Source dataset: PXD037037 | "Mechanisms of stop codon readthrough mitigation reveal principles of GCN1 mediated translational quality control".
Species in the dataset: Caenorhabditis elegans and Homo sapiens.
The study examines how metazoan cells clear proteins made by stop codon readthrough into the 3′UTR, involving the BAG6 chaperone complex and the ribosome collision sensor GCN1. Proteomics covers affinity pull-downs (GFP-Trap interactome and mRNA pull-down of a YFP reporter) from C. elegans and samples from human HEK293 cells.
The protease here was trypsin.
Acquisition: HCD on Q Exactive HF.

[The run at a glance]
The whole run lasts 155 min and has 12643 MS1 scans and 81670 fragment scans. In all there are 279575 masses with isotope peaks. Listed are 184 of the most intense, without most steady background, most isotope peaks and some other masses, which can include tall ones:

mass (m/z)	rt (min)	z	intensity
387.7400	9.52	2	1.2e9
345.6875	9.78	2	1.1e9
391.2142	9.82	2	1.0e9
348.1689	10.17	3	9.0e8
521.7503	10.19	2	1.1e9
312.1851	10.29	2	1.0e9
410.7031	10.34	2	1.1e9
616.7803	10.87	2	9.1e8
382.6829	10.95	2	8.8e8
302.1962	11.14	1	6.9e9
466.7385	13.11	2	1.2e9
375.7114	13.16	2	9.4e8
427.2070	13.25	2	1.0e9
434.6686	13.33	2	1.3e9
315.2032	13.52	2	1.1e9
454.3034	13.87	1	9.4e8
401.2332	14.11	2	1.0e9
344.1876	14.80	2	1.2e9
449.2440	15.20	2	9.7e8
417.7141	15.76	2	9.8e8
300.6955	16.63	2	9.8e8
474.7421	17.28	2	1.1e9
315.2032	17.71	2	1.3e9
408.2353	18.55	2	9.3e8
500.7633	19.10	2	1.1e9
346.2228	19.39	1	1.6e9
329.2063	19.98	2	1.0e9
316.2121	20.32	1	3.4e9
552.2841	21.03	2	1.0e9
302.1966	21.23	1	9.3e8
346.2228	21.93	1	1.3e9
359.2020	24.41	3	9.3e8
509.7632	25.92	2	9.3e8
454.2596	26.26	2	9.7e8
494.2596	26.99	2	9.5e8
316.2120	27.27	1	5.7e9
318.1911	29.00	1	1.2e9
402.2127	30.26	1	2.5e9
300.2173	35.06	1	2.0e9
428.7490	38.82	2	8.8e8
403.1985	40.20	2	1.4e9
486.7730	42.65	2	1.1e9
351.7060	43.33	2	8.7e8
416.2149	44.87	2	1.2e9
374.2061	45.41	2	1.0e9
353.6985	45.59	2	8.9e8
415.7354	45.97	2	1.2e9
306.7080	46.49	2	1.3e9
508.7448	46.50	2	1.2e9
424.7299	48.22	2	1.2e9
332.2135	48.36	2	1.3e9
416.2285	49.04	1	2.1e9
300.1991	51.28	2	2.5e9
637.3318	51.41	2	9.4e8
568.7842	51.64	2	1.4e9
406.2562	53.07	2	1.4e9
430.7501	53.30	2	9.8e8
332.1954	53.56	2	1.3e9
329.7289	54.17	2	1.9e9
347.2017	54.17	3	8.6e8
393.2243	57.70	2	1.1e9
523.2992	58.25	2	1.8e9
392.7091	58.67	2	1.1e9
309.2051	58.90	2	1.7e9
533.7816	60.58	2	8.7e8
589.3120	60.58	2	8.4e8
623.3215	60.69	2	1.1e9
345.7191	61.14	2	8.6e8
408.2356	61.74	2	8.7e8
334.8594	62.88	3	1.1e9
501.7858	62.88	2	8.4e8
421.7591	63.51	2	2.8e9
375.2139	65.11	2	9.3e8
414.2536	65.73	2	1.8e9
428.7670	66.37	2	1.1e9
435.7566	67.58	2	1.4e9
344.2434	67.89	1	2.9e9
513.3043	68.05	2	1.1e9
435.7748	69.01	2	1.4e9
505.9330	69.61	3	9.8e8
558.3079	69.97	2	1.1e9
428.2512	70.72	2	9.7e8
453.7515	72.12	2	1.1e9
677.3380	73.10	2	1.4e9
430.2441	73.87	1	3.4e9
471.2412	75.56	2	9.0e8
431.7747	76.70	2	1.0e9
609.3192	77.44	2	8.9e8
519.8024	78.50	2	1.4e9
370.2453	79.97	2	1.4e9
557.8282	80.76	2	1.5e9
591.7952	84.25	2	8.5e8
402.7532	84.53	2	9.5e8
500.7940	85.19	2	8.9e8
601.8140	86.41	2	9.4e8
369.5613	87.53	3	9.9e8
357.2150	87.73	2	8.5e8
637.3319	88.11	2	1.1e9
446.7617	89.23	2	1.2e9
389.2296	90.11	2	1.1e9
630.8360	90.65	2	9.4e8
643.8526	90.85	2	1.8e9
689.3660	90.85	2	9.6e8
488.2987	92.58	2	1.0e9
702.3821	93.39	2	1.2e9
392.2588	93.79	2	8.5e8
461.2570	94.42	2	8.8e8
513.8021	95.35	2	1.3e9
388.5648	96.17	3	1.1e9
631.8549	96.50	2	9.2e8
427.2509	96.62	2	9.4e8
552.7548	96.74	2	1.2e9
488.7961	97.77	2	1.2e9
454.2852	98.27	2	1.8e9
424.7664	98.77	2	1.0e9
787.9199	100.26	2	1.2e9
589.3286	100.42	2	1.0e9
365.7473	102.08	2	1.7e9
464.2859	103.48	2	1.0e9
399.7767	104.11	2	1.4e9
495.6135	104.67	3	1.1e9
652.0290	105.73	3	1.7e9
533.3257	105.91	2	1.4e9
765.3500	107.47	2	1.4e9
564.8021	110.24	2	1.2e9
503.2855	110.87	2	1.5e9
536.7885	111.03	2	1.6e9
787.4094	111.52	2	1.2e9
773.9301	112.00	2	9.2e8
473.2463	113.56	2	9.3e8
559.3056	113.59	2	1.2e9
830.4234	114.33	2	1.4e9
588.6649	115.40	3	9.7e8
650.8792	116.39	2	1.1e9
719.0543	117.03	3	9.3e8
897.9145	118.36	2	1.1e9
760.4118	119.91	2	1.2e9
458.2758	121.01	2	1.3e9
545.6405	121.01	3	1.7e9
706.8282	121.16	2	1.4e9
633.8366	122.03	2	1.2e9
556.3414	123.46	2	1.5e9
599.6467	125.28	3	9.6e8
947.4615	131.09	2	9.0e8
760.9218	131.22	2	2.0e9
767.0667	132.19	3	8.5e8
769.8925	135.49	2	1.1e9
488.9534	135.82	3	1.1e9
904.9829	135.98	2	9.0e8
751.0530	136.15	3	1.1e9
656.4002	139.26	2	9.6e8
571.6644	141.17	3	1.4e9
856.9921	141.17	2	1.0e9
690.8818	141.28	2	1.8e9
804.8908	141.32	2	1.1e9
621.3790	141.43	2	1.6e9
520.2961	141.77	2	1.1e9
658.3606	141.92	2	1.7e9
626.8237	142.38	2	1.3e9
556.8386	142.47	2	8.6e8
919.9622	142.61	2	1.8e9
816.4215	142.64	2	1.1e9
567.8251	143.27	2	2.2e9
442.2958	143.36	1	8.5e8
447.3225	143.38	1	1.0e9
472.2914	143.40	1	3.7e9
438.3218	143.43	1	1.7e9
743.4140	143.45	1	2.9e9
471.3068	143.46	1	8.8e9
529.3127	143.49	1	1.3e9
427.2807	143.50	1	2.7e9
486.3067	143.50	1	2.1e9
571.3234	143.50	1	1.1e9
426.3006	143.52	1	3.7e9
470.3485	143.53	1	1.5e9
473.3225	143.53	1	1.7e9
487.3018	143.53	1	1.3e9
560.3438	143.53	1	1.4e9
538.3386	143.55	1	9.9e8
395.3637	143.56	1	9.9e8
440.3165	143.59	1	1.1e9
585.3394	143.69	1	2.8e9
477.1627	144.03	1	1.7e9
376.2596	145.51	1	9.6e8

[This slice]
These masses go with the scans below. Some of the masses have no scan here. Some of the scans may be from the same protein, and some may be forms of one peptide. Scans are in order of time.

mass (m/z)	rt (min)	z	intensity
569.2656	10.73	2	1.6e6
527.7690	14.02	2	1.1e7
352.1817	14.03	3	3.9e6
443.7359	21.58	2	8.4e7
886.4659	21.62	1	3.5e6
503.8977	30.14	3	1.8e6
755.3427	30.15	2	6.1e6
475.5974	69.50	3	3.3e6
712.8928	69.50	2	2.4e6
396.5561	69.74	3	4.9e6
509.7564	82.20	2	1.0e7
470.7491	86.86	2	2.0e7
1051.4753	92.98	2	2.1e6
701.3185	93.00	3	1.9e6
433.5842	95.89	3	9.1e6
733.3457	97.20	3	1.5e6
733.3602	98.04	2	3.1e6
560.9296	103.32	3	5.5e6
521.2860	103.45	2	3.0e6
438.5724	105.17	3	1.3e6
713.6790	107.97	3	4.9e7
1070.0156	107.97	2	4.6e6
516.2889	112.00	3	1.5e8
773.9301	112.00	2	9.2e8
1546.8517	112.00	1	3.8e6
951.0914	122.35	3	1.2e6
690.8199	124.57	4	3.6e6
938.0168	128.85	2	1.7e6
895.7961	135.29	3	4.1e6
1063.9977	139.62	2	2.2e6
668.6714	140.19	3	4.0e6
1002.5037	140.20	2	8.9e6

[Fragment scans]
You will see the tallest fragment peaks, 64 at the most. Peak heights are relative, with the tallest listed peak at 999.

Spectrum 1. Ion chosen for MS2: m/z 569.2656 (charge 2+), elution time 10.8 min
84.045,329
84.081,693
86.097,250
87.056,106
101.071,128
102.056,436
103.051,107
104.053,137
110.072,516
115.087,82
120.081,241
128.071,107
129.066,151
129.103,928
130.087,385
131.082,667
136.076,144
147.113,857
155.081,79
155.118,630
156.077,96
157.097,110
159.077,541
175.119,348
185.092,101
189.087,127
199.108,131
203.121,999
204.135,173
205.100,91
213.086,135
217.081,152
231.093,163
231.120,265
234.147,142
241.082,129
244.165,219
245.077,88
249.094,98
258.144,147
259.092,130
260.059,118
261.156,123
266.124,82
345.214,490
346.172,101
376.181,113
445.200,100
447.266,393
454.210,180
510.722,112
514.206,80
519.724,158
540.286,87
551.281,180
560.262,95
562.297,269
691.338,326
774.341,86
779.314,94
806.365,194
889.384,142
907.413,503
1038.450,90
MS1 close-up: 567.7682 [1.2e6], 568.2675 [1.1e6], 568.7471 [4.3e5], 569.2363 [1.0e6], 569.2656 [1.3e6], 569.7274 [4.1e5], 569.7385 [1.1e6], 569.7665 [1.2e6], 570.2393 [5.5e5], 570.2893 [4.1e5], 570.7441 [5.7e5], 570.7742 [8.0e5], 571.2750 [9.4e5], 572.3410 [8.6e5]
Proposed peptide: VMTDEN(deam)GRSK (confident)
Source protein: Polyadenylate-binding protein (Q17350)
Annotated peaks: 203.121 is a2, 129.103 is y1-H2O, 147.113 is y1, 84.081 is imm(K-NH3), 907.413 is y8, 102.056 is imm(E), 447.266 is y4, 130.087 is y1-NH3, 84.045 is imm(E-H2O), 691.338 is y6, 562.297 is y5, 231.120 is b2, 806.365 is y7, 454.210 is y8++, 519.724 is y9++, 234.147 is y2, 104.053 is imm(M), 510.722 is y9-H2O++, 346.172 is y6++, 445.200 is y8-H2O++, 560.262 is p-H2O++, 1038.450 is y9

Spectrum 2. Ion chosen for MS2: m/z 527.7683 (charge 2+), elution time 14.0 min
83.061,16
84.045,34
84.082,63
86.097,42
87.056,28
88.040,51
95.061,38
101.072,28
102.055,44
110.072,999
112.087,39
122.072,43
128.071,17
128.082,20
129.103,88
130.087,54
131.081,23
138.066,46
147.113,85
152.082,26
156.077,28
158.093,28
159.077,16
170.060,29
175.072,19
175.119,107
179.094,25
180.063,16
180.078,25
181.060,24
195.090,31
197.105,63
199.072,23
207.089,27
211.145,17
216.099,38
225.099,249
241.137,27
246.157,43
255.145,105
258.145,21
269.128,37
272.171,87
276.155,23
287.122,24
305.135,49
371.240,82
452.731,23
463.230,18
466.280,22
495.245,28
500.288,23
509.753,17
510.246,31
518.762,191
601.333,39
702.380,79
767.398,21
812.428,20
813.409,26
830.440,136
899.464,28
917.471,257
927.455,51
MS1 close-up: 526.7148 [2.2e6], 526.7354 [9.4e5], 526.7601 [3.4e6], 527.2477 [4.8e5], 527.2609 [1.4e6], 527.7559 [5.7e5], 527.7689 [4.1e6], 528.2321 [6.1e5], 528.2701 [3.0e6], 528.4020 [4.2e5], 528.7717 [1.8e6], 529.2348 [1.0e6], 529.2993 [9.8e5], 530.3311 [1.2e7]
Proposed peptide: HSQTTEVPR (confident)
Source protein: Collagen alpha-2(IV) chain (let-2, P17140)
Annotated peaks: 110.072 is imm(H), 917.471 is y8, 225.099 is b2, 518.762 is p-H2O++, 830.440 is y7, 175.119 is y1, 255.145 is y2-NH3, 272.171 is y2, 371.240 is y3, 702.380 is y6, 197.105 is a2, 102.055 is imm(E), 601.333 is y5, 112.087 is imm(R-NH3), 216.099 is int. SQ, 269.128 is b5-H2O++, 84.045 is imm(E-H2O), 101.072 is imm(Q), 158.093 is y1-NH3, 899.464 is y8-H2O, 207.089 is b2-H2O, 813.409 is y7-NH3, 500.288 is y4, 812.428 is y7-H2O

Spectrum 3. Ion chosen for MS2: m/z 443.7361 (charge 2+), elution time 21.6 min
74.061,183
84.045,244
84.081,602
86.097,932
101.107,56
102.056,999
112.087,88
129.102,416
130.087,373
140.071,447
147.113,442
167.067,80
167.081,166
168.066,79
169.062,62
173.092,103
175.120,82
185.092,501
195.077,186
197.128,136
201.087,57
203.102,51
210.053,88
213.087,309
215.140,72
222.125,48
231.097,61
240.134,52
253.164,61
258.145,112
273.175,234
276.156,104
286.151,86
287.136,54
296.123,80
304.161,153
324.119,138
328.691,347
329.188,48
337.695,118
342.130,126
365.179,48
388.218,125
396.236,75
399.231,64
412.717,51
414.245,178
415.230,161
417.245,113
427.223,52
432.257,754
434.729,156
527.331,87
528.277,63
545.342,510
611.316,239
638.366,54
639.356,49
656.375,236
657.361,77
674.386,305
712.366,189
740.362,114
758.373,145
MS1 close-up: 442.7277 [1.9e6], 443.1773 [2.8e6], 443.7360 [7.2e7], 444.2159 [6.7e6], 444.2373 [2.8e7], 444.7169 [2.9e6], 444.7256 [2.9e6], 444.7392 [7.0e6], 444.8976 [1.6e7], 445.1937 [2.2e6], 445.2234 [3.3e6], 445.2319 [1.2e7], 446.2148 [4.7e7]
Proposed peptide: (pyro)-QTEIREK (confident)
Source protein: Large ribosomal subunit protein uL5A (rpl-11.1, Q94300) (or a close relative)
Annotated peaks: 102.056 is imm(E), 86.097 is imm(L/I), 432.257 is y3, 84.081 is imm(K-NH3), 545.342 is y4, 185.092 is a2, 147.113 is y1, 129.102 is y1-H2O, 130.087 is y1-NH3, 328.691 is y5-H2O++, 213.087 is b2, 674.386 is y5, 84.045 is a1, 611.316 is b5, 656.375 is y5-H2O, 273.175 is y4++, 712.366 is a6, 195.077 is b2-H2O, 74.061 is imm(T), 414.245 is y3-H2O, 415.230 is y3-NH3, 434.729 is p-H2O++, 324.119 is b3-H2O, 342.130 is b3, 388.218 is y6++, 337.695 is y5++, 740.362 is b6, 258.145 is y2-H2O, 276.156 is y2, 112.087 is imm(R-NH3), 527.331 is y4-H2O, 286.151 is int. RE, 657.361 is y5-NH3, 528.277 is int. EIRE, 231.097 is int. TE, 101.107 is imm(K), 203.102 is int. TE-CO

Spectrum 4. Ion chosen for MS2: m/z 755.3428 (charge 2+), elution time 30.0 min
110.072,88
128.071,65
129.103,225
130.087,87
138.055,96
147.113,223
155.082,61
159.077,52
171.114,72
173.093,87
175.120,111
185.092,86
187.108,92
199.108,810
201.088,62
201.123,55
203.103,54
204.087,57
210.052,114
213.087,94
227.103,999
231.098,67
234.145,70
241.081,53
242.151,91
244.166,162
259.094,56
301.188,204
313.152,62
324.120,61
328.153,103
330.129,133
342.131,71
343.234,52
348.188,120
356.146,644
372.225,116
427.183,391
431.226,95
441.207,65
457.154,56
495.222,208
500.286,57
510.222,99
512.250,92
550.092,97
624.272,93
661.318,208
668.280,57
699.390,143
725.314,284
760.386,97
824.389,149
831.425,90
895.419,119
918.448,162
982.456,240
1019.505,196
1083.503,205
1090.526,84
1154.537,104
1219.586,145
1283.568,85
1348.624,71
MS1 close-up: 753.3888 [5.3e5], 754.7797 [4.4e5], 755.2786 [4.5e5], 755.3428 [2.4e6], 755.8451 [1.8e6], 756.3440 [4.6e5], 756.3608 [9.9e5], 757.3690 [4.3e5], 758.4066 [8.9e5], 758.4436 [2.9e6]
Proposed peptide: PEEATSAVTEM(ox)NSK (confident)
Source protein: Polyadenylate-binding protein (Q17350)
Annotated peaks: 227.103 is b2, 199.108 is a2, 356.146 is b3, 427.183 is b4, 725.314 is y6, 982.456 is y9, 129.103 is y1-H2O, 147.113 is y1, 495.222 is y4, 661.318 is y6-CH4SO, 1083.503 is y10, 1019.505 is y10-CH4SO, 918.448 is y9-CH4SO, 824.389 is y7, 1219.586 is y12-CH4SO, 330.129 is int. EEA, 348.188 is y3, 895.419 is y8, 1154.537 is y11, 328.153 is a3, 510.222 is b5-H2O, 760.386 is y7-CH4SO, 431.226 is y4-CH4SO, 213.087 is int. TE-H2O, 624.272 is y5, 831.425 is y8-CH4SO, 173.093 is int. AT, 130.087 is y1-NH3, 1283.568 is y12, 171.114 is int. AV, 1348.624 is y13-CH4SO, 234.145 is y2, 231.098 is int. TE, 201.088 is int. EA, 155.082 is int. AT-H2O, 259.094 is int. EE, 201.123 is int. VT, 203.103 is int. TE-CO, 241.081 is int. EE-H2O, 159.077 is int. SA

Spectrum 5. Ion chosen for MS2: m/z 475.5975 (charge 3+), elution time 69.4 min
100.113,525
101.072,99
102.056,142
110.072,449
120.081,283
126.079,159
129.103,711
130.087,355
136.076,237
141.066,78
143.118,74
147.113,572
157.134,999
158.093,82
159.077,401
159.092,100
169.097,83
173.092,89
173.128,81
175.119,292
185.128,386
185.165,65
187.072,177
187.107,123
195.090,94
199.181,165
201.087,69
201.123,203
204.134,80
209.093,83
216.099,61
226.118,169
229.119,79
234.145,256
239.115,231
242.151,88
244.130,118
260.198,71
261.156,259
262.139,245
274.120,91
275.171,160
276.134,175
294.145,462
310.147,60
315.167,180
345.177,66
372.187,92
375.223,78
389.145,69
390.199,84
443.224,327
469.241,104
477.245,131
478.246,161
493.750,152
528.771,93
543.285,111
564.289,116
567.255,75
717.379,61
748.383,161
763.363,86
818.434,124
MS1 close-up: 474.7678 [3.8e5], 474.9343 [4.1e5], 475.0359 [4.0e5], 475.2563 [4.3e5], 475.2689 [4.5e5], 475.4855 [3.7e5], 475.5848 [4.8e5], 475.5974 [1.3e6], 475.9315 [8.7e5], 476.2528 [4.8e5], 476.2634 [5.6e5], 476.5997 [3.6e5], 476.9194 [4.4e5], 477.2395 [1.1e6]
Proposed peptide: ALIATHTDLVENK (confident)
Source protein: Thioredoxin domain-containing protein (txdc-15, Q18810)
Annotated peaks: 157.134 is a2, 129.103 is y1-H2O, 147.113 is y1, 110.072 is imm(H), 185.128 is b2, 130.087 is y1-NH3, 261.156 is y2, 478.246 is y8++, 102.056 is imm(E), 818.434 is y7, 244.130 is y2-NH3, 564.289 is y10++, 469.241 is y8-H2O++, 528.771 is y9++, 372.187 is y3-H2O, 390.199 is y3, 717.379 is y6

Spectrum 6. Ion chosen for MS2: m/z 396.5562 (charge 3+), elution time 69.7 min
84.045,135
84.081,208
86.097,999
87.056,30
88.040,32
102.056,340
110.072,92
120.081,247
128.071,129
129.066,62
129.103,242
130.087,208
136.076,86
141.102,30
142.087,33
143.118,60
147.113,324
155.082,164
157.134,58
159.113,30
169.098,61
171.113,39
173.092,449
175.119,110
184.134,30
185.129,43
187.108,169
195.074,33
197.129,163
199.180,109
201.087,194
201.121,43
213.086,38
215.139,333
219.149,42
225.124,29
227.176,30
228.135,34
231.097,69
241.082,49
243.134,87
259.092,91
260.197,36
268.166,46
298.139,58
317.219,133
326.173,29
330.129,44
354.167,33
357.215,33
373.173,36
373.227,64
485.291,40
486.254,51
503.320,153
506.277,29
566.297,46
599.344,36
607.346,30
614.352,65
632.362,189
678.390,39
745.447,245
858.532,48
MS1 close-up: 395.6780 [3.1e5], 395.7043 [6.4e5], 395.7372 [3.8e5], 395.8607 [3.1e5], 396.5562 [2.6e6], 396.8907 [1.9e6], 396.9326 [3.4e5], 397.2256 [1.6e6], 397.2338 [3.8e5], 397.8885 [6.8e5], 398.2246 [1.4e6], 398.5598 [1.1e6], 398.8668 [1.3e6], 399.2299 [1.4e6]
Proposed peptide: AEEILEK(cm)GLK (leaning)
Source protein: Large ribosomal subunit protein uL5A (rpl-11.1, Q94300) (or a close relative), if the peptide is right
Annotated peaks: 86.097 is imm(L/I), 173.092 is a2, 102.056 is imm(E), 215.139 is int. EI-CO, 147.113 is y1, 745.447 is y6, 129.103 is y1-H2O, 84.081 is imm(K-NH3), 130.087 is y1-NH3, 201.087 is b2, 632.362 is y5, 503.320 is y4, 84.045 is imm(E-H2O), 317.219 is y3, 199.180 is int. IL-CO, 259.092 is int. EE, 243.134 is int. EI, 231.097 is int. EE-CO, 614.352 is y5-H2O, 373.227 is y6++, 143.118 is int. GL-CO, 486.254 is int. LEK(cm)G, 241.082 is int. EE-H2O, 858.532 is y7, 330.129 is b3, 171.113 is int. GL, 260.197 is y2, 373.173 is int. EK(cm)G, 357.215 is int. K(cm)GL, 227.176 is int. IL, 159.113 is y3++, 225.124 is int. EI-H2O

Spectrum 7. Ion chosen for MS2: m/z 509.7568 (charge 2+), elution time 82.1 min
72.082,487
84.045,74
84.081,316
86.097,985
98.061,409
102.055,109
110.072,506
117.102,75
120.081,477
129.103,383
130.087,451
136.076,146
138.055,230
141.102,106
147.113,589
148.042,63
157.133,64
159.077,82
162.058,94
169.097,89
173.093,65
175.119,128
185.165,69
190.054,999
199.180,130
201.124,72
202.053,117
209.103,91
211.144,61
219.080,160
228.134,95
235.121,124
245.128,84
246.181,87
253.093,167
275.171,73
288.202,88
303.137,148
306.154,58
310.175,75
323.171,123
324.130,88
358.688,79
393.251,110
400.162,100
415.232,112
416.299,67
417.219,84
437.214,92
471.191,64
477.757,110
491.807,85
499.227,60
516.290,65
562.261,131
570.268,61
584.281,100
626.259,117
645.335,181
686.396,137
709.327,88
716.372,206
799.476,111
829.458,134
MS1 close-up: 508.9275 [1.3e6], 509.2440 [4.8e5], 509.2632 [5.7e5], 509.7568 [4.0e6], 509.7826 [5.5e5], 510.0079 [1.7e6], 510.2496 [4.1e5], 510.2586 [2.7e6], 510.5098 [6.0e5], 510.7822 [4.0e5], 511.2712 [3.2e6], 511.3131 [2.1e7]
Proposed peptide: (ac)-M(ox)LAHDFVK (confident)
Source protein: Proton-coupled zinc antiporter SLC30A5 (slc-30a5, Q8WQB6)
Annotated peaks: 190.054 is b1, 86.097 is imm(L/I), 147.113 is y1, 110.072 is imm(H), 72.082 is imm(V), 120.081 is imm(F), 130.087 is y1-NH3, 129.103 is y1-H2O, 84.081 is imm(K-NH3), 716.372 is y6, 645.335 is y5, 253.093 is int. HD, 303.137 is b2, 829.458 is y7, 562.261 is b5-CH4SO, 323.171 is y5++, 626.259 is b5, 415.232 is y7++, 393.251 is y3, 477.757 is p-CH4SO++, 400.162 is int. HDF, 162.058 is a1, 437.214 is int. LAHD, 209.103 is int. AH, 324.130 is int. AHD, 709.327 is b6-CH4SO, 246.181 is y2, 358.688 is y6++, 310.175 is b3-CH4SO, 499.227 is int. HDFV
Likely co-fragmented peptide: AM(ox)IGLVAGGGR, charge 2, m/z 509.28; its peaks: 175.119 is y1, 219.080 is b2, 417.219 is y5, 516.290 is y6, 686.396 is y8, 799.476 is y9

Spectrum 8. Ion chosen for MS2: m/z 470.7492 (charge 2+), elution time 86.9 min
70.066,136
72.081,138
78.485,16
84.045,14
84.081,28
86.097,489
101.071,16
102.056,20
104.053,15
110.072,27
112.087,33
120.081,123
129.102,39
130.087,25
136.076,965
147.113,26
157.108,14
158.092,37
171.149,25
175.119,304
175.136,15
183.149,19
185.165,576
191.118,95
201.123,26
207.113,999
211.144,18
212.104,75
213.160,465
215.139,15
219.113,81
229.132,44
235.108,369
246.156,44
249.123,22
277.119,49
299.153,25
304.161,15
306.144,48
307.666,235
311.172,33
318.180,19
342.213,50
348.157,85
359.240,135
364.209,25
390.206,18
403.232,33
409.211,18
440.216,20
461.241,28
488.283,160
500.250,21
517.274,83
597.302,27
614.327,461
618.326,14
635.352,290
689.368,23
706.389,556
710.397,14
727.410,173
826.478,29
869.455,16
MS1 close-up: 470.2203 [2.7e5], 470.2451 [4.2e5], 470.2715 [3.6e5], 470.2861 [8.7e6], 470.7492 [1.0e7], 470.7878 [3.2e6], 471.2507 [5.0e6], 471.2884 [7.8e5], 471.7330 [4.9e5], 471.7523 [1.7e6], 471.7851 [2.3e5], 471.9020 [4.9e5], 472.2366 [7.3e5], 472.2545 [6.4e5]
Proposed peptide: AYAFELAR (confident)
Source protein: Very-long-chain 3-oxooacyl-coA reductase let-767 (let-767, Q09517)
Annotated peaks: 207.113 is a2, 136.076 is imm(Y), 706.389 is y6, 86.097 is imm(L/I), 235.108 is b2, 175.119 is y1, 635.352 is y5, 488.283 is y4, 359.240 is y3, 120.081 is imm(F), 191.118 is int. AF-CO, 348.157 is int. AFE, 219.113 is int. AF, 342.213 is y3-NH3, 277.119 is int. FE, 306.144 is b3, 246.156 is y2, 229.132 is y2-NH3, 158.092 is y1-NH3, 112.087 is imm(R-NH3), 461.241 is int. AFEL, 689.368 is y6-NH3, 249.123 is int. FE-CO, 102.056 is imm(E), 318.180 is y5++, 869.455 is y7, 84.045 is imm(E-H2O), 157.108 is y1-H2O, 618.326 is y5-NH3

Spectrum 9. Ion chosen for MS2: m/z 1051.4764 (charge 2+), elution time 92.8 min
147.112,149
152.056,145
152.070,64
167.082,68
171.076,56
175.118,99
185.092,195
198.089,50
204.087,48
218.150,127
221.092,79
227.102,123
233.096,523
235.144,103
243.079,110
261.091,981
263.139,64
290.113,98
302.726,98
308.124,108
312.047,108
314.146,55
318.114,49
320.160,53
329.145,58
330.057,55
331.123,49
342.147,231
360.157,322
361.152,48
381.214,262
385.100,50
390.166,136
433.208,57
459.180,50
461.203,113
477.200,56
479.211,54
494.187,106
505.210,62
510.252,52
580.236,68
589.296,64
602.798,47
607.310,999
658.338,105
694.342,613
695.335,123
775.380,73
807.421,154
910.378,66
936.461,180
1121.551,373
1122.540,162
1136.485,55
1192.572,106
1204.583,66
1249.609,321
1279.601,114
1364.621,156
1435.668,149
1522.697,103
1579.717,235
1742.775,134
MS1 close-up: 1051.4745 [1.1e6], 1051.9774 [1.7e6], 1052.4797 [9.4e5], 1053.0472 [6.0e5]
Proposed peptide: EMVYGSADGAGQELSPEYAK (confident)
Source protein: Reticulocalbin-3 (calu-1, G5EBH7)
Annotated peaks: 607.310 is y5, 261.091 is b2, 694.342 is y6, 233.096 is a2, 1121.551 is y10, 360.157 is b3, 1249.609 is y12, 381.214 is y3, 1579.717 is y16, 342.147 is b3-H2O, 185.092 is int. SP, 936.461 is y8, 1364.621 is y13, 807.421 is y7, 147.112 is y1, 1435.668 is y14, 390.166 is int. PEY, 1742.775 is y17, 218.150 is y2, 227.102 is int. PE, 461.203 is int. PEYA, 243.079 is b2-H2O, 308.124 is int. YGS, 1192.572 is y11, 1522.697 is y15, 235.144 is int. VY-CO, 290.113 is int. YGS-H2O, 221.092 is int. YG, 580.236 is b5, 167.082 is int. SP-H2O, 910.378 is b9, 589.296 is y5-H2O, 263.139 is int. VY, 505.210 is b4-H2O, 477.200 is int. SPEY, 314.146 is int. GAGQ, 320.160 is int. VYG, 510.252 is y4, 331.123 is int. GSAD

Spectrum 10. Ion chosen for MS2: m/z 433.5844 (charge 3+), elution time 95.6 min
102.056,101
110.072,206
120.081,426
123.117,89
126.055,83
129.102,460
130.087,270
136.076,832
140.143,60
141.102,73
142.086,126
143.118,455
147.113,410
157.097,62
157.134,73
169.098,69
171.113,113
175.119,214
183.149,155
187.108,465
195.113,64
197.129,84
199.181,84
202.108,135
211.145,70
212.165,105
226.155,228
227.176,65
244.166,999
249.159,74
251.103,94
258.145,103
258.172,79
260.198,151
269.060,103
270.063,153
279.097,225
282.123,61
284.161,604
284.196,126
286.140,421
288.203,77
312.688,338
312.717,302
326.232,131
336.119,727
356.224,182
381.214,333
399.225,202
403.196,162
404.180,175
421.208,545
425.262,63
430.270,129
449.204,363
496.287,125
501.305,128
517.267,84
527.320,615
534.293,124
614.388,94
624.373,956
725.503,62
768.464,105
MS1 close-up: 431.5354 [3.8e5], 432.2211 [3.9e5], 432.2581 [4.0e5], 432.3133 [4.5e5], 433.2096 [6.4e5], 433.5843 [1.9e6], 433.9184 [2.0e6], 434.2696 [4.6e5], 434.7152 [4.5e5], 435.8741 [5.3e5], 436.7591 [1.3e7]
Proposed peptide: YDGIILPPK(cm)PK (leaning)
Source protein: Large ribosomal subunit protein uL5A (rpl-11.1, Q94300) (or a close relative), if the peptide is right
Annotated peaks: 244.166 is y2, 624.373 is y5, 136.076 is imm(Y), 336.119 is b3, 527.320 is y4, 284.161 is int. PK(cm), 421.208 is a4, 129.102 is y1-H2O, 143.118 is int. GI-CO, 286.140 is int. DGI, 147.113 is y1, 449.204 is b4, 312.688 is y5++, 381.214 is int. PPK(cm), 130.087 is y1-NH3, 226.155 is y2-H2O, 279.097 is b2, 399.225 is int. DGII, 183.149 is int. LP-CO, 430.270 is y3, 284.196 is int. GII, 171.113 is int. GI, 251.103 is a2, 199.181 is int. II-CO, 211.145 is int. LP, 227.176 is int. II, 195.113 is int. PP

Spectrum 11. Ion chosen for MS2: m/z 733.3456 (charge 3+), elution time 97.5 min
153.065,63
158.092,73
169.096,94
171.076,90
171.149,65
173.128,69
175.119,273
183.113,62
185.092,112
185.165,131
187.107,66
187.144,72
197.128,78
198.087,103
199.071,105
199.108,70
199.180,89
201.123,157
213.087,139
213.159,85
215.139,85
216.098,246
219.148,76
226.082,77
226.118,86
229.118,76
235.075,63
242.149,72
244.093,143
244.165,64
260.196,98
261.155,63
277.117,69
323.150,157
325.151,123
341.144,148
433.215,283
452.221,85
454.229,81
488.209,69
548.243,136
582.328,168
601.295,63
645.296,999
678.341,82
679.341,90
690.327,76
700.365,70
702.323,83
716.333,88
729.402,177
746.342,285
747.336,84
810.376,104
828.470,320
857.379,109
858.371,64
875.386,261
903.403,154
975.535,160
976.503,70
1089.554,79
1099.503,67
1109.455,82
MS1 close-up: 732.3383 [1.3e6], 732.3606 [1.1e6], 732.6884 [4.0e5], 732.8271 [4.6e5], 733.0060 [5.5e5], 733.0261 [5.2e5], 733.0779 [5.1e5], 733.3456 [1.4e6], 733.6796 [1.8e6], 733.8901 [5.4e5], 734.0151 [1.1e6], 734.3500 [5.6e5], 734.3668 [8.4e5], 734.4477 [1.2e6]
Proposed peptide: KPDQIFVFNSM(ox)ETPDNSGR (confident)
Source protein: Alpha-(1,3)-fucosyltransferase fut-3 (fut-3, G5EFP5)
Annotated peaks: 645.296 is y6, 828.470 is b7, 746.342 is y7, 433.215 is y4, 175.119 is y1, 875.386 is y8, 216.098 is int. DQ-CO, 729.402 is b6, 582.328 is b5, 975.535 is b8, 323.150 is y6++, 341.144 is int. PDQ, 244.093 is int. DQ, 213.087 is int. PD, 548.243 is y5, 185.092 is int. PD-CO, 857.379 is y8-H2O, 226.118 is b4-H2O++, 452.221 is b4-NH3, 1109.455 is y10, 454.229 is int. PDQI, 1089.554 is b9, 158.092 is y1-NH3, 242.149 is int. QI, 700.365 is int. PDQIFV, 199.108 is int. TP, 858.371 is y8-NH3, 601.295 is int. PDQIF, 235.075 is int. SM(ox)

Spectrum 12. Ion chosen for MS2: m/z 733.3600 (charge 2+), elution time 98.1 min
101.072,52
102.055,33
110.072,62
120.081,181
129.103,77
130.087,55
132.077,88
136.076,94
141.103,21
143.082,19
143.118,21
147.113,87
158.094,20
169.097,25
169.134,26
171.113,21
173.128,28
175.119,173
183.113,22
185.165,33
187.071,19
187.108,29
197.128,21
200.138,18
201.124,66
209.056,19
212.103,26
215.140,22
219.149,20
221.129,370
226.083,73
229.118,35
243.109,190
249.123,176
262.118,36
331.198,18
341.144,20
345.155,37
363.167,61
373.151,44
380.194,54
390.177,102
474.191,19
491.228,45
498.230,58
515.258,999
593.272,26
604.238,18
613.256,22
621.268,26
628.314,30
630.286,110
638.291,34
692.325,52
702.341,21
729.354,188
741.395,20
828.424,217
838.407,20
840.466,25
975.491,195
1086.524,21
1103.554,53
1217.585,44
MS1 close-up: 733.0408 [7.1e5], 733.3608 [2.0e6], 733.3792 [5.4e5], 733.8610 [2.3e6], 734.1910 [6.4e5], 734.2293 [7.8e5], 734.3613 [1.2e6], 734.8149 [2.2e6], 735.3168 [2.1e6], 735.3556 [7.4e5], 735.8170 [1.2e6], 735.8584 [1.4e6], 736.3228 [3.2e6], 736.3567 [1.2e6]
Proposed peptide: TFNQFVVDPNER (confident)
Source protein: Thioredoxin domain-containing protein (txdc-15, Q18810)
Annotated peaks: 515.258 is y4, 221.129 is a2, 828.424 is y7, 975.491 is y8, 243.109 is int. NQ, 729.354 is y6, 120.081 is imm(F), 249.123 is b2, 175.119 is y1, 630.286 is y5, 390.177 is int. FNQ, 363.167 is b3, 498.230 is y4-NH3, 1103.554 is y9, 101.072 is imm(Q), 491.228 is b4, 1217.585 is y10, 345.155 is b3-H2O, 262.118 is int. FN, 638.291 is b5, 102.055 is imm(E), 212.103 is int. PN, 621.268 is b5-NH3, 613.256 is y5-NH3, 1086.524 is y9-NH3, 341.144 is int. PNE, 158.094 is y1-NH3

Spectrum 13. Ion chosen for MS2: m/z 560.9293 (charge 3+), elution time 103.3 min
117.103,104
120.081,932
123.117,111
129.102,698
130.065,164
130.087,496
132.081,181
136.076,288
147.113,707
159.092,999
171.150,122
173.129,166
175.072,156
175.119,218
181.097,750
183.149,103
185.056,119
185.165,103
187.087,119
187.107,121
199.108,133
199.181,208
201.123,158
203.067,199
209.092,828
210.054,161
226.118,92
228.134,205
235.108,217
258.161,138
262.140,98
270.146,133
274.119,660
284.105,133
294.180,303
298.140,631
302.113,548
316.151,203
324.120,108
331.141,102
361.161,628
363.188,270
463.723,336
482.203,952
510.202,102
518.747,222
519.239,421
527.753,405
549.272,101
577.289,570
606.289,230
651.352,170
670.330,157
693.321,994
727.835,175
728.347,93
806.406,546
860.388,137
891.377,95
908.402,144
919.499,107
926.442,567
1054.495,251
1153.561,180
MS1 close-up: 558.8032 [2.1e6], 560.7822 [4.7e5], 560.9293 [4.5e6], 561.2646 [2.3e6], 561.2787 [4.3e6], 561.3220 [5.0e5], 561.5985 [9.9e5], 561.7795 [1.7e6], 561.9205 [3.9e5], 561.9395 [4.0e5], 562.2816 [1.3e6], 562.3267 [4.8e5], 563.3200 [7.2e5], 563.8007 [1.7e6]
Proposed peptide: EPDWVQSEREMFK (confident)
Source protein: Reticulocalbin-3 (calu-1, G5EBH7)
Annotated peaks: 159.092 is imm(W), 120.081 is imm(F), 209.092 is b2-H2O, 147.113 is y1, 129.102 is y1-H2O, 577.289 is y9++, 926.442 is y7, 130.087 is y1-NH3, 519.239 is y8-NH3++, 527.753 is y8++, 463.723 is y7++, 294.180 is y2, 1054.495 is y8, 518.747 is y8-H2O++, 1153.561 is y9, 727.835 is y11++, 670.330 is y10++, 199.108 is a2, 324.120 is b3-H2O, 510.202 is b4-H2O
Likely co-fragmented peptide: DSLISGWTDK, charge 2, m/z 561.28; its peaks: 203.067 is b2, 262.140 is y2, 316.151 is b3, 363.188 is y3, 606.289 is y5, 693.321 is y6, 806.406 is y7

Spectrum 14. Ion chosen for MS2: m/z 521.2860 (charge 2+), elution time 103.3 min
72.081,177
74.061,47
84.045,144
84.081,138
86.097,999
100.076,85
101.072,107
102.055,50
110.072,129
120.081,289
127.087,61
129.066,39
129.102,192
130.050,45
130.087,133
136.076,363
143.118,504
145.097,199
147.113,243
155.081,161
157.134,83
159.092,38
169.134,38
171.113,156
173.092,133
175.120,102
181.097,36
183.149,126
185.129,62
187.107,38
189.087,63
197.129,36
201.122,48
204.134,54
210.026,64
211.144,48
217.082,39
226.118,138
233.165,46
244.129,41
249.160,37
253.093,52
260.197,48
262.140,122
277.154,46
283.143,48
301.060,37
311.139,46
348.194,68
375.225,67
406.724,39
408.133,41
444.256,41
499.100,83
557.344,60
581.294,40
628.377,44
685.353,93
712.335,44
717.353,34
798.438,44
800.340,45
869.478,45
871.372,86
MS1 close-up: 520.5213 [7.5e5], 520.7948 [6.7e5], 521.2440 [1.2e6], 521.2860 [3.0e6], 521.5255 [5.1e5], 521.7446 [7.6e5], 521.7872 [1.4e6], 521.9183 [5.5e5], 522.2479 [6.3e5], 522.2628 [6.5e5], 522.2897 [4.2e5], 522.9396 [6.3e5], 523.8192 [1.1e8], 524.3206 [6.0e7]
Proposed peptide: ATALYFIDK (confident)
Source protein: DNA topoisomerase 1 (top-1, O17966)
Annotated peaks: 86.097 is imm(L/I), 136.076 is imm(Y), 120.081 is imm(F), 147.113 is y1, 145.097 is a2, 129.102 is y1-H2O, 155.081 is b2-H2O, 84.081 is imm(K-NH3), 226.118 is b3-H2O, 130.087 is y1-NH3, 173.092 is b2, 262.140 is y2, 685.353 is y5, 157.134 is int. AL-CO, 348.194 is int. ALY, 375.225 is y3, 185.129 is int. AL, 283.143 is int. YF-CO, 74.061 is imm(T), 311.139 is int. YF, 277.154 is int. LY, 869.478 is y7, 798.438 is y6, 244.129 is b3, 249.160 is int. LY-CO

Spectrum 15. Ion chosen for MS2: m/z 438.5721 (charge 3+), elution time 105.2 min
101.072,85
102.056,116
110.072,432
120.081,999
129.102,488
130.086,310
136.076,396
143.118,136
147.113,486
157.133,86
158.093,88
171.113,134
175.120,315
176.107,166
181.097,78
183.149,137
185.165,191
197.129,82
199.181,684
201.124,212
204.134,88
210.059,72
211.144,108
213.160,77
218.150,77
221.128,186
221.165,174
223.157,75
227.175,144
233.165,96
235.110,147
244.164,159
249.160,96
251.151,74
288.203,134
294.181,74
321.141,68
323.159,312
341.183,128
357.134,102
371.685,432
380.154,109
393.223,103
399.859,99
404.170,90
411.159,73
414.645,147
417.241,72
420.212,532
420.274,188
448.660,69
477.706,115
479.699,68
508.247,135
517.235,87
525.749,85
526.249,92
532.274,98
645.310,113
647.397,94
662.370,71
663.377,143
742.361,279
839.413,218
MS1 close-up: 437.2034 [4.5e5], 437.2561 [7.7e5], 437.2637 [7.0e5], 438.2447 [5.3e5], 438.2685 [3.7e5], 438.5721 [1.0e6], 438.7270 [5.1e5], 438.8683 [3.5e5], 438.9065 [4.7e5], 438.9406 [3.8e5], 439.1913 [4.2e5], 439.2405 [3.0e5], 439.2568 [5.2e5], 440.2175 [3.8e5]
Proposed peptide: LIFTPPHDAFR (confident)
Source protein: ubiquitinyl hydrolase 1 (duo-1, Q7JLI8)
Annotated peaks: 120.081 is imm(F), 199.181 is a2, 420.212 is y7++, 371.685 is y6++, 110.072 is imm(H), 175.120 is y1, 323.159 is y5++, 742.361 is y6, 839.413 is y7, 227.175 is b2, 508.247 is y4, 645.310 is y5, 393.223 is y3, 158.093 is y1-NH3

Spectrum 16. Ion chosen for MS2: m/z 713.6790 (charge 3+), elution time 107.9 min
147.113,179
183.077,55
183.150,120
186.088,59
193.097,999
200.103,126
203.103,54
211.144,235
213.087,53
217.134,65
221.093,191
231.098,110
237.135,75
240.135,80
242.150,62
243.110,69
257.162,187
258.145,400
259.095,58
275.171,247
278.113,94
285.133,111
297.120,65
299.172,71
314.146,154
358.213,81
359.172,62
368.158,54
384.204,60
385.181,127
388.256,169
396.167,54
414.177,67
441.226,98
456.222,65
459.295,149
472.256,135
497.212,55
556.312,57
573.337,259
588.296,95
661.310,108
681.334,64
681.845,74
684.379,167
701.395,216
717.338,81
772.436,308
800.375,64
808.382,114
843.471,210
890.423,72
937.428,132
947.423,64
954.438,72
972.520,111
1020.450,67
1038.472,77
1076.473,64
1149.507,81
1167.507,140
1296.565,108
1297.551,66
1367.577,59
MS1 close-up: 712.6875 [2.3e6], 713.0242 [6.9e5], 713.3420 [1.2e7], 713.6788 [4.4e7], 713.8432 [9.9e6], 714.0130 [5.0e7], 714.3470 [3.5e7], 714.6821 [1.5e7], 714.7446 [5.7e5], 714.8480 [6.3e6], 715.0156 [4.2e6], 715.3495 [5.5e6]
Proposed peptide: GYGFVHFETEEAAQNAIQK (confident)
Source protein: Polyadenylate-binding protein (Q17350)
Annotated peaks: 193.097 is a2, 258.145 is y2-NH3, 772.436 is y7, 573.337 is y5, 275.171 is y2, 701.395 is y6, 843.471 is y8, 221.093 is b2, 257.162 is y2-H2O, 147.113 is y1, 388.256 is y3, 684.379 is y6-NH3, 314.146 is int. AQN, 459.295 is y4, 1167.507 is b10, 937.428 is b8, 385.181 is int. AAQN, 200.103 is int. AQ, 808.382 is b7, 972.520 is y9, 285.133 is int. HF, 231.098 is int. ET, 661.310 is b6, 1296.565 is b11, 441.226 is int. GFVH, 278.113 is b3, 1149.507 is b10-H2O, 1038.472 is b9, 237.135 is int. VH, 299.172 is int. NAI, 243.110 is int. QN, 1020.450 is b9-H2O, 414.177 is int. HFE, 242.150 is int. IQ, 384.204 is int. FVH, 1367.577 is b12, 186.088 is int. NA, 259.095 is int. EE, 556.312 is y5-NH3, 203.103 is int. ET-CO, 396.167 is int. HFE-H2O, 213.087 is int. ET-H2O

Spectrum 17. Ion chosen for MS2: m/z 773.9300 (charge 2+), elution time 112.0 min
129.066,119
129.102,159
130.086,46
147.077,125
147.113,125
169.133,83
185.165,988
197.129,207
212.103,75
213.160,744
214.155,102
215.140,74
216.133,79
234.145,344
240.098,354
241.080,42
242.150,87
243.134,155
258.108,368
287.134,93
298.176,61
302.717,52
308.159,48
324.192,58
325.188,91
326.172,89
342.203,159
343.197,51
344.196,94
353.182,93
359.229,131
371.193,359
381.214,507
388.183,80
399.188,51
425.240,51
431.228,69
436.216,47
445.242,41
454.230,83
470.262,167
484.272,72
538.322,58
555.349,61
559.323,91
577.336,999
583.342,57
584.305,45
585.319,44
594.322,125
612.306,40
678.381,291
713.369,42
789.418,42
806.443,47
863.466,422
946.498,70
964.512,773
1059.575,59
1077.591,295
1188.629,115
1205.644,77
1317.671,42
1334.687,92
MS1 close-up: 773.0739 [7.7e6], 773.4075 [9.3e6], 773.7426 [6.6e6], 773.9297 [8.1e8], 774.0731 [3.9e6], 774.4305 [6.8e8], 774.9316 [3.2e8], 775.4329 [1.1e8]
Proposed peptide: VLEQLTGQTPVFSK (confident)
Source protein: Large ribosomal subunit protein uL5A (rpl-11.1, Q94300) (or a close relative)
Annotated peaks: 577.336 is y5, 185.165 is a2, 964.512 is y9, 213.160 is b2, 381.214 is y3, 863.466 is y8, 258.108 is int. EQ, 371.193 is int. LEQ, 240.098 is int. EQ-H2O, 234.145 is y2, 1077.591 is y10, 678.381 is y6, 197.129 is int. PV, 470.262 is b4, 342.203 is b3, 129.102 is y1-H2O, 243.134 is int. LE, 147.113 is y1, 594.322 is y11-H2O++, 1188.629 is y11-NH3, 214.155 is int. QL-CO, 344.196 is int. PVF, 287.134 is int. TGQ, 353.182 is int. LEQ-H2O, 1334.687 is y12, 559.323 is y5-H2O, 325.188 is int. QLT-H2O, 242.150 is int. QL, 169.133 is int. PV-CO, 388.183 is int. TGQT, 216.133 is y2-H2O, 1205.644 is y11, 215.140 is int. LT, 946.498 is y9-H2O, 431.228 is int. PVFS, 555.349 is a5, 298.176 is int. TPV, 1059.575 is y10-H2O, 324.192 is b3-H2O, 583.342 is b5, 343.197 is int. QLT, 806.443 is y7, 130.086 is y1-NH3, 1317.671 is y12-NH3, 789.418 is y7-NH3, 445.242 is int. TPVF

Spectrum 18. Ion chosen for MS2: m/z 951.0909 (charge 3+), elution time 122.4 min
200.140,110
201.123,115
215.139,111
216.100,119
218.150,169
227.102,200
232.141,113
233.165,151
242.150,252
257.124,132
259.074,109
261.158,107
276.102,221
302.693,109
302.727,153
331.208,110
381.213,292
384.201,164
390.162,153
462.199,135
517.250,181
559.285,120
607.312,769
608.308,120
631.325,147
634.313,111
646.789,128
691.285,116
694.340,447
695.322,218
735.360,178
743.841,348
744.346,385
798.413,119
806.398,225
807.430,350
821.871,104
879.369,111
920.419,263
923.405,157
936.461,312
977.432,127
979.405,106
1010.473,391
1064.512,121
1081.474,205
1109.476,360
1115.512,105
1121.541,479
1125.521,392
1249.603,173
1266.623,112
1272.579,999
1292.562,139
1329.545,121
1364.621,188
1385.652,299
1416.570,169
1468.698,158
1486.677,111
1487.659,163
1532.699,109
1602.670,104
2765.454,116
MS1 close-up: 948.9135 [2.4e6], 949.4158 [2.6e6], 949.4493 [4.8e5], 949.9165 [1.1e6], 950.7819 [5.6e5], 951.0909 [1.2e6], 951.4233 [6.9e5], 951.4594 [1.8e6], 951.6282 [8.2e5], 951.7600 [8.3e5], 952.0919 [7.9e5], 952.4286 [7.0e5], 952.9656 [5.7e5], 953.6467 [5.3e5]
Compared with scan 9, this peptide measures about 749.31 Da heavier. Recurring here: that scan's y3, y5, y6, y7, y8, y10, y12 and y13. Shifted by that mass: that scan's b3 to 1109.476 (b8 here), b5 to 1329.545 (b10 here).
Proposed peptide: WEDYREMVYGSADGAGQELSPEYAK (confident)
Source protein: Reticulocalbin-3 (calu-1, G5EBH7)
Annotated peaks: 607.312 is y5, 1121.541 is y10, 694.340 is y6, 1109.476 is b8, 807.430 is y7, 936.461 is y8, 381.213 is y3, 1081.474 is a8, 1364.621 is y13, 1249.603 is y12, 218.150 is y2, 1416.570 is b11, 257.124 is int. AGQ, 1064.512 is y9, 1329.545 is b10, 216.100 is int. GSA, 201.123 is y2-NH3, 879.369 is b6, 200.140 is y2-H2O, 1602.670 is b13

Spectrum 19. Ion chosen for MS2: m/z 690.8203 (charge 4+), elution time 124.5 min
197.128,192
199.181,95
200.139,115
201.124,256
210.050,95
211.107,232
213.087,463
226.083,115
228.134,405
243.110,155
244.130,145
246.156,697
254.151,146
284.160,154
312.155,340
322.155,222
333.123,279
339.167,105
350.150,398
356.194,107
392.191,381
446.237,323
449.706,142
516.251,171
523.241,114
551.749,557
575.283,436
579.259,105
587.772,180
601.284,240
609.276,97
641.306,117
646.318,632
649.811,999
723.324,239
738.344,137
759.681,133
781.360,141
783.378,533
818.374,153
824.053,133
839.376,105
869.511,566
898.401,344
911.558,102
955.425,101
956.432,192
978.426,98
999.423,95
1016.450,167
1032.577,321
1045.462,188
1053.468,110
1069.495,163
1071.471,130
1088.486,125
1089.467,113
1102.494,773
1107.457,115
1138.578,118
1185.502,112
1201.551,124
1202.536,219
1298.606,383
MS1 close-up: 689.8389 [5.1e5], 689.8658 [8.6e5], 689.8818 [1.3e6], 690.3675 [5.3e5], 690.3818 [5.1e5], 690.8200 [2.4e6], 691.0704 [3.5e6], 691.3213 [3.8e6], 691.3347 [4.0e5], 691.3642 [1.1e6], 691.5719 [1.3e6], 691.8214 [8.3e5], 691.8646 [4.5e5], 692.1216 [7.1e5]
Proposed peptide: LNQEEMRDWIM(ox)PVGFDHAEAEAR (confident)
Source protein: Reticulocalbin-3 (calu-1, G5EBH7)
Annotated peaks: 649.811 is y12++, 1102.494 is y10, 246.156 is y2, 646.318 is y6, 551.749 is y10++, 783.378 is y7, 575.283 is y5, 228.134 is b2, 1298.606 is y12, 392.191 is y7++, 898.401 is y8, 446.237 is y4, 601.284 is y11++, 723.324 is y13++, 211.107 is b2-NH3, 1202.536 is b9, 197.128 is int. PV, 1045.462 is y9, 1016.450 is b8, 243.110 is int. NQ, 254.151 is int. PVG, 449.706 is y8++, 1201.551 is y11, 641.306 is y12-NH3++, 200.139 is a2, 523.241 is y9++, 1185.502 is b9-NH3, 356.194 is b3, 339.167 is b3-NH3, 999.423 is b8-NH3

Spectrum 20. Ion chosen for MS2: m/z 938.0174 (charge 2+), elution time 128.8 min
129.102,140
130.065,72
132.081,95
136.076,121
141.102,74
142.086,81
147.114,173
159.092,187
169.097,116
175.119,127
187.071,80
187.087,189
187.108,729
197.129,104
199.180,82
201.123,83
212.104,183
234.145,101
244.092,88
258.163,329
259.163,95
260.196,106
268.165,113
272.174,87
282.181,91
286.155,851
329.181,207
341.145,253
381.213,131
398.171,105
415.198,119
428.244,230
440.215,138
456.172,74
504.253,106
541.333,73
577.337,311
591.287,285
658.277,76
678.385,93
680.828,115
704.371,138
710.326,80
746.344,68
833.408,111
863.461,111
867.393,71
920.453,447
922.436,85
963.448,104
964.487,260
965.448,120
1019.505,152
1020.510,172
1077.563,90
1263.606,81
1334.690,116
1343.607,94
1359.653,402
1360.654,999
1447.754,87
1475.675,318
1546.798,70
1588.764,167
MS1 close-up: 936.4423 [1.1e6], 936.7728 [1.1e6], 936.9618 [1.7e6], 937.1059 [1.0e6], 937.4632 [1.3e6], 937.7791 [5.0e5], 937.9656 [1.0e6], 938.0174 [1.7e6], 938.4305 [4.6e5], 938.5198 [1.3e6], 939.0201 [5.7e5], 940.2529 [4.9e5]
Proposed peptide: AAK(cm)VLEQLTGQTPVFSK (tentative)
Source protein: Large ribosomal subunit protein uL5A (rpl-11.1, Q94300) (or a close relative), if the peptide is right
Annotated peaks: 577.337 is y5, 428.244 is b4, 329.181 is b3, 147.114 is y1, 129.102 is y1-H2O, 381.213 is y3, 1334.690 is y12, 863.461 is y8, 234.145 is y2, 678.385 is y6, 541.333 is b5

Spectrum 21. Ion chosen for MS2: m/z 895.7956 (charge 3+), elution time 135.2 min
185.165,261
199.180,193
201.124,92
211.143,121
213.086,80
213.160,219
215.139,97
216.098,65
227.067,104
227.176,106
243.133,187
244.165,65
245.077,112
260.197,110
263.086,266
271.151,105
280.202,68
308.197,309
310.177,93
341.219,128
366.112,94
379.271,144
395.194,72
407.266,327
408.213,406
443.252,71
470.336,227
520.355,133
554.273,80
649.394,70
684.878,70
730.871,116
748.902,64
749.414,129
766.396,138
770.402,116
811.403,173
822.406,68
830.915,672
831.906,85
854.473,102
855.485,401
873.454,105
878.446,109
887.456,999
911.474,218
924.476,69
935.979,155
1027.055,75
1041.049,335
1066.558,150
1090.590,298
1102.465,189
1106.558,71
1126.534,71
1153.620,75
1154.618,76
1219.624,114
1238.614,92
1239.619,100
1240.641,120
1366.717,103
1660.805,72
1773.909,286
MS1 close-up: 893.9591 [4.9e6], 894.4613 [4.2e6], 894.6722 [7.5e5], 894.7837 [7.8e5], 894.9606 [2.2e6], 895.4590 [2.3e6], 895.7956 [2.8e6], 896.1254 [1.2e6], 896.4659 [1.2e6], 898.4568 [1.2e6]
Proposed peptide: NRHPPPAPQAPPEAAELPPLVIEDE via the M+1 peak (confident)
Source protein: Thioredoxin domain-containing protein (txdc-15, Q18810)
Annotated peaks: 887.456 is b17++, 830.915 is b16++, 408.213 is b3, 1041.049 is b20++, 407.266 is int. PPLV, 308.197 is int. LPP, 1090.590 is b21++, 1773.909 is b17, 263.086 is y2, 185.165 is int. LV-CO, 213.160 is int. LV, 911.474 is y8, 243.133 is int. EL, 935.979 is b18++, 1066.558 is b10, 766.396 is b15++, 211.143 is int. LP, 770.402 is b7, 730.871 is b14++, 245.077 is y2-H2O, 878.446 is b17-H2O++, 271.151 is b2, 215.139 is int. EL-CO, 1154.618 is y10 isotope, 1153.620 is y10, 395.194 is int. APPE, 1660.805 is b16, 649.394 is int. PPLVIE, 822.406 is b16-NH3++

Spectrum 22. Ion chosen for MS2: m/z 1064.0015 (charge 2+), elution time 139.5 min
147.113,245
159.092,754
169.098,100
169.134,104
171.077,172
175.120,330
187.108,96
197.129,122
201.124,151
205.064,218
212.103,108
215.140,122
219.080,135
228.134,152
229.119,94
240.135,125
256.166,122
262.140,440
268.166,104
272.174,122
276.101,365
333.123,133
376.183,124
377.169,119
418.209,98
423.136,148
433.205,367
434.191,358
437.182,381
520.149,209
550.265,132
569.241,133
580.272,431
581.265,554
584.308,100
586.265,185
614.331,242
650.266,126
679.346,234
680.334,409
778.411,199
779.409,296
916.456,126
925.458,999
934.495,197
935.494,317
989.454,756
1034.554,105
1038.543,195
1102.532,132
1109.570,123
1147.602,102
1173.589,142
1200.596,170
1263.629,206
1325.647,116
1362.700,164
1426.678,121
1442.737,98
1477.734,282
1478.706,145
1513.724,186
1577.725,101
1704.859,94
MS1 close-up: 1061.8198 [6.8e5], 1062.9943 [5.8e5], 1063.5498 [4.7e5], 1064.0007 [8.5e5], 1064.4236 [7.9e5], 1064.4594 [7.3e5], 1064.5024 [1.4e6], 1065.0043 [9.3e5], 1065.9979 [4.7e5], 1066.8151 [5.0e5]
Proposed peptide: SYWLSTSEAIPMM(ox)PVNER (tentative); alternatively SYWLSTSEAIPM(ox)MPVNER (doubtful)
Positional isomers that this scan does not fully resolve.
Source protein: Collagen alpha-2(IV) chain (let-2, P17140)
Annotated peaks for the leading candidate: 925.458 is y8-CH4SO, 989.454 is y8, 159.092 is imm(W), 437.182 is b3, 175.120 is y1, 614.331 is y5, 1038.543 is y9-CH4SO, 1513.724 is y14-CH4SO, 1173.589 is y10, 550.265 is b4, 1102.532 is y9, 1325.647 is y12-CH4SO, 1577.725 is y14, 418.209 is y3

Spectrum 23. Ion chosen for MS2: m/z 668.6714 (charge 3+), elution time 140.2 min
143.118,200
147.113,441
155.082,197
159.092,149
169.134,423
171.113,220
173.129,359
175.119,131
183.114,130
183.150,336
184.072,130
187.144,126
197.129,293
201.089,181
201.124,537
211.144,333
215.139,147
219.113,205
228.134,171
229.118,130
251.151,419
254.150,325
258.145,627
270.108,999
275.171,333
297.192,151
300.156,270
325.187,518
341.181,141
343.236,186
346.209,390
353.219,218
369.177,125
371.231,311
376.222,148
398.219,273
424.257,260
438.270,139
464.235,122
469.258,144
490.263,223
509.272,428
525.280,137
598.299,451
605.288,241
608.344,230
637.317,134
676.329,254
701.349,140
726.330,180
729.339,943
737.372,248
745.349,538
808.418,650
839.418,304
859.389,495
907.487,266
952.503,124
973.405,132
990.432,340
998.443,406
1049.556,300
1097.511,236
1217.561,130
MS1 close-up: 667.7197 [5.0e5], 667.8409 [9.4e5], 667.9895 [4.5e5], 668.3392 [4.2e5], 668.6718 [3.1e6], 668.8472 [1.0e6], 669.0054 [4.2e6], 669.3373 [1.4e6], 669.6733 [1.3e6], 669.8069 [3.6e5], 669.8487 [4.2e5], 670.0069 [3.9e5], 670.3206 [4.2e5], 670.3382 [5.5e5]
Proposed peptide: LHFAEMPGDVVAEVYAQK (confident)
Source protein: Cytokinesis defective protein 7 (cyk-7, P34325)
Annotated peaks: 270.108 is int. PGD, 729.339 is b6, 808.418 is y7, 258.145 is y2-NH3, 598.299 is b5, 147.113 is y1, 509.272 is y4, 251.151 is b2, 998.443 is b9, 346.209 is y3, 275.171 is y2, 398.219 is b3, 300.156 is int. VAE, 907.487 is y8, 1097.511 is b10, 608.344 is y5, 469.258 is b4, 701.349 is a6, 369.177 is int. PGDV

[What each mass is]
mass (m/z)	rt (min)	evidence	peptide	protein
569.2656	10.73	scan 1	VMTDEN(deam)GRSK	Polyadenylate-binding protein (Q17350)
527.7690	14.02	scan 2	HSQTTEVPR	let-2
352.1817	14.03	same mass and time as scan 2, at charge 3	HSQTTEVPR	let-2
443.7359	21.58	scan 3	(pyro)-QTEIREK	rpl-11.1 (or a close relative)
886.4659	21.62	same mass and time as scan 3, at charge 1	(pyro)-QTEIREK	rpl-11.1 (or a close relative)
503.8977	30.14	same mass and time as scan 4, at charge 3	PEEATSAVTEM(ox)NSK	Polyadenylate-binding protein (Q17350)
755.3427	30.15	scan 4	PEEATSAVTEM(ox)NSK	Polyadenylate-binding protein (Q17350)
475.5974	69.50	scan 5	ALIATHTDLVENK	txdc-15
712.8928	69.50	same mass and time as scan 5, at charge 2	ALIATHTDLVENK	txdc-15
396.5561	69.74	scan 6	AEEILEK(cm)GLK (uncertain)	rpl-11.1 (or a close relative), if the peptide is right
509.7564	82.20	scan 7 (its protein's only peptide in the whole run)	(ac)-M(ox)LAHDFVK	slc-30a5 (rests on one peptide)
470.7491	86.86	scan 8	AYAFELAR	let-767
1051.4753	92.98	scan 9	EMVYGSADGAGQELSPEYAK	calu-1
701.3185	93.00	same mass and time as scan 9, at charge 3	EMVYGSADGAGQELSPEYAK	calu-1
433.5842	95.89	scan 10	YDGIILPPK(cm)PK (uncertain)	rpl-11.1 (or a close relative), if the peptide is right
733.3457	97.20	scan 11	KPDQIFVFNSM(ox)ETPDNSGR	fut-3
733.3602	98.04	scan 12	TFNQFVVDPNER	txdc-15
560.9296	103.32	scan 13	EPDWVQSEREMFK	calu-1
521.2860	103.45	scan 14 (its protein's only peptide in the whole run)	ATALYFIDK	top-1 (rests on one peptide)
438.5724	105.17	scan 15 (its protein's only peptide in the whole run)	LIFTPPHDAFR	duo-1 (rests on one peptide)
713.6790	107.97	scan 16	GYGFVHFETEEAAQNAIQK	Polyadenylate-binding protein (Q17350)
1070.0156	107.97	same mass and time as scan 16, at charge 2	GYGFVHFETEEAAQNAIQK	Polyadenylate-binding protein (Q17350)
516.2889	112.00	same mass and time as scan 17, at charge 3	VLEQLTGQTPVFSK	rpl-11.1 (or a close relative)
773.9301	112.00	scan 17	VLEQLTGQTPVFSK	rpl-11.1 (or a close relative)
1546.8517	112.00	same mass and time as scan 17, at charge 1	VLEQLTGQTPVFSK	rpl-11.1 (or a close relative)
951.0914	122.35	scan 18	WEDYREMVYGSADGAGQELSPEYAK	calu-1
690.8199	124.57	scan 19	LNQEEMRDWIM(ox)PVGFDHAEAEAR	calu-1
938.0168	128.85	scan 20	AAK(cm)VLEQLTGQTPVFSK (only a guess)	rpl-11.1 (or a close relative), if the peptide is right
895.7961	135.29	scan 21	NRHPPPAPQAPPEAAELPPLVIEDE via the M+1 peak	txdc-15
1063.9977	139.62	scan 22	SYWLSTSEAIPMM(ox)PVNER (site uncertain)	let-2
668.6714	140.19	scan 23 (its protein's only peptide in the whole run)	LHFAEMPGDVVAEVYAQK	cyk-7 (rests on one peptide)
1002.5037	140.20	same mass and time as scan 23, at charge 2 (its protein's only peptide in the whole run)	LHFAEMPGDVVAEVYAQK	cyk-7 (rests on one peptide)

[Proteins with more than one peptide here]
- Scans 1, 4 and 16: 3 peptides of Polyadenylate-binding protein (Q17350). These scans cover residues 161-179, 348-357 and 367-380 of its 646 residues.
- Scans 2 and 22: 2 peptides of Collagen alpha-2(IV) chain (let-2, P17140). These scans cover residues 1537-1545 and 1606-1623 of its 1758 residues.
- Scans 3 and 17: 2 peptides of Large ribosomal subunit protein uL5A (rpl-11.1, Q94300). These scans cover residues 7-13 and 46-59 of its 196 residues. Each could also come from a close relative. Scans 6, 10 and 20 may belong here too.
- Scans 5, 12 and 21: 3 peptides of Thioredoxin domain-containing protein (txdc-15, Q18810). These scans cover residues 29-40, 199-211 and 301-325 of its 325 residues.
- Scans 9, 13, 18 and 19: 4 peptides of Reticulocalbin-3 (calu-1, G5EBH7). These scans cover residues 120-144, 223-235 and 246-268 of its 314 residues.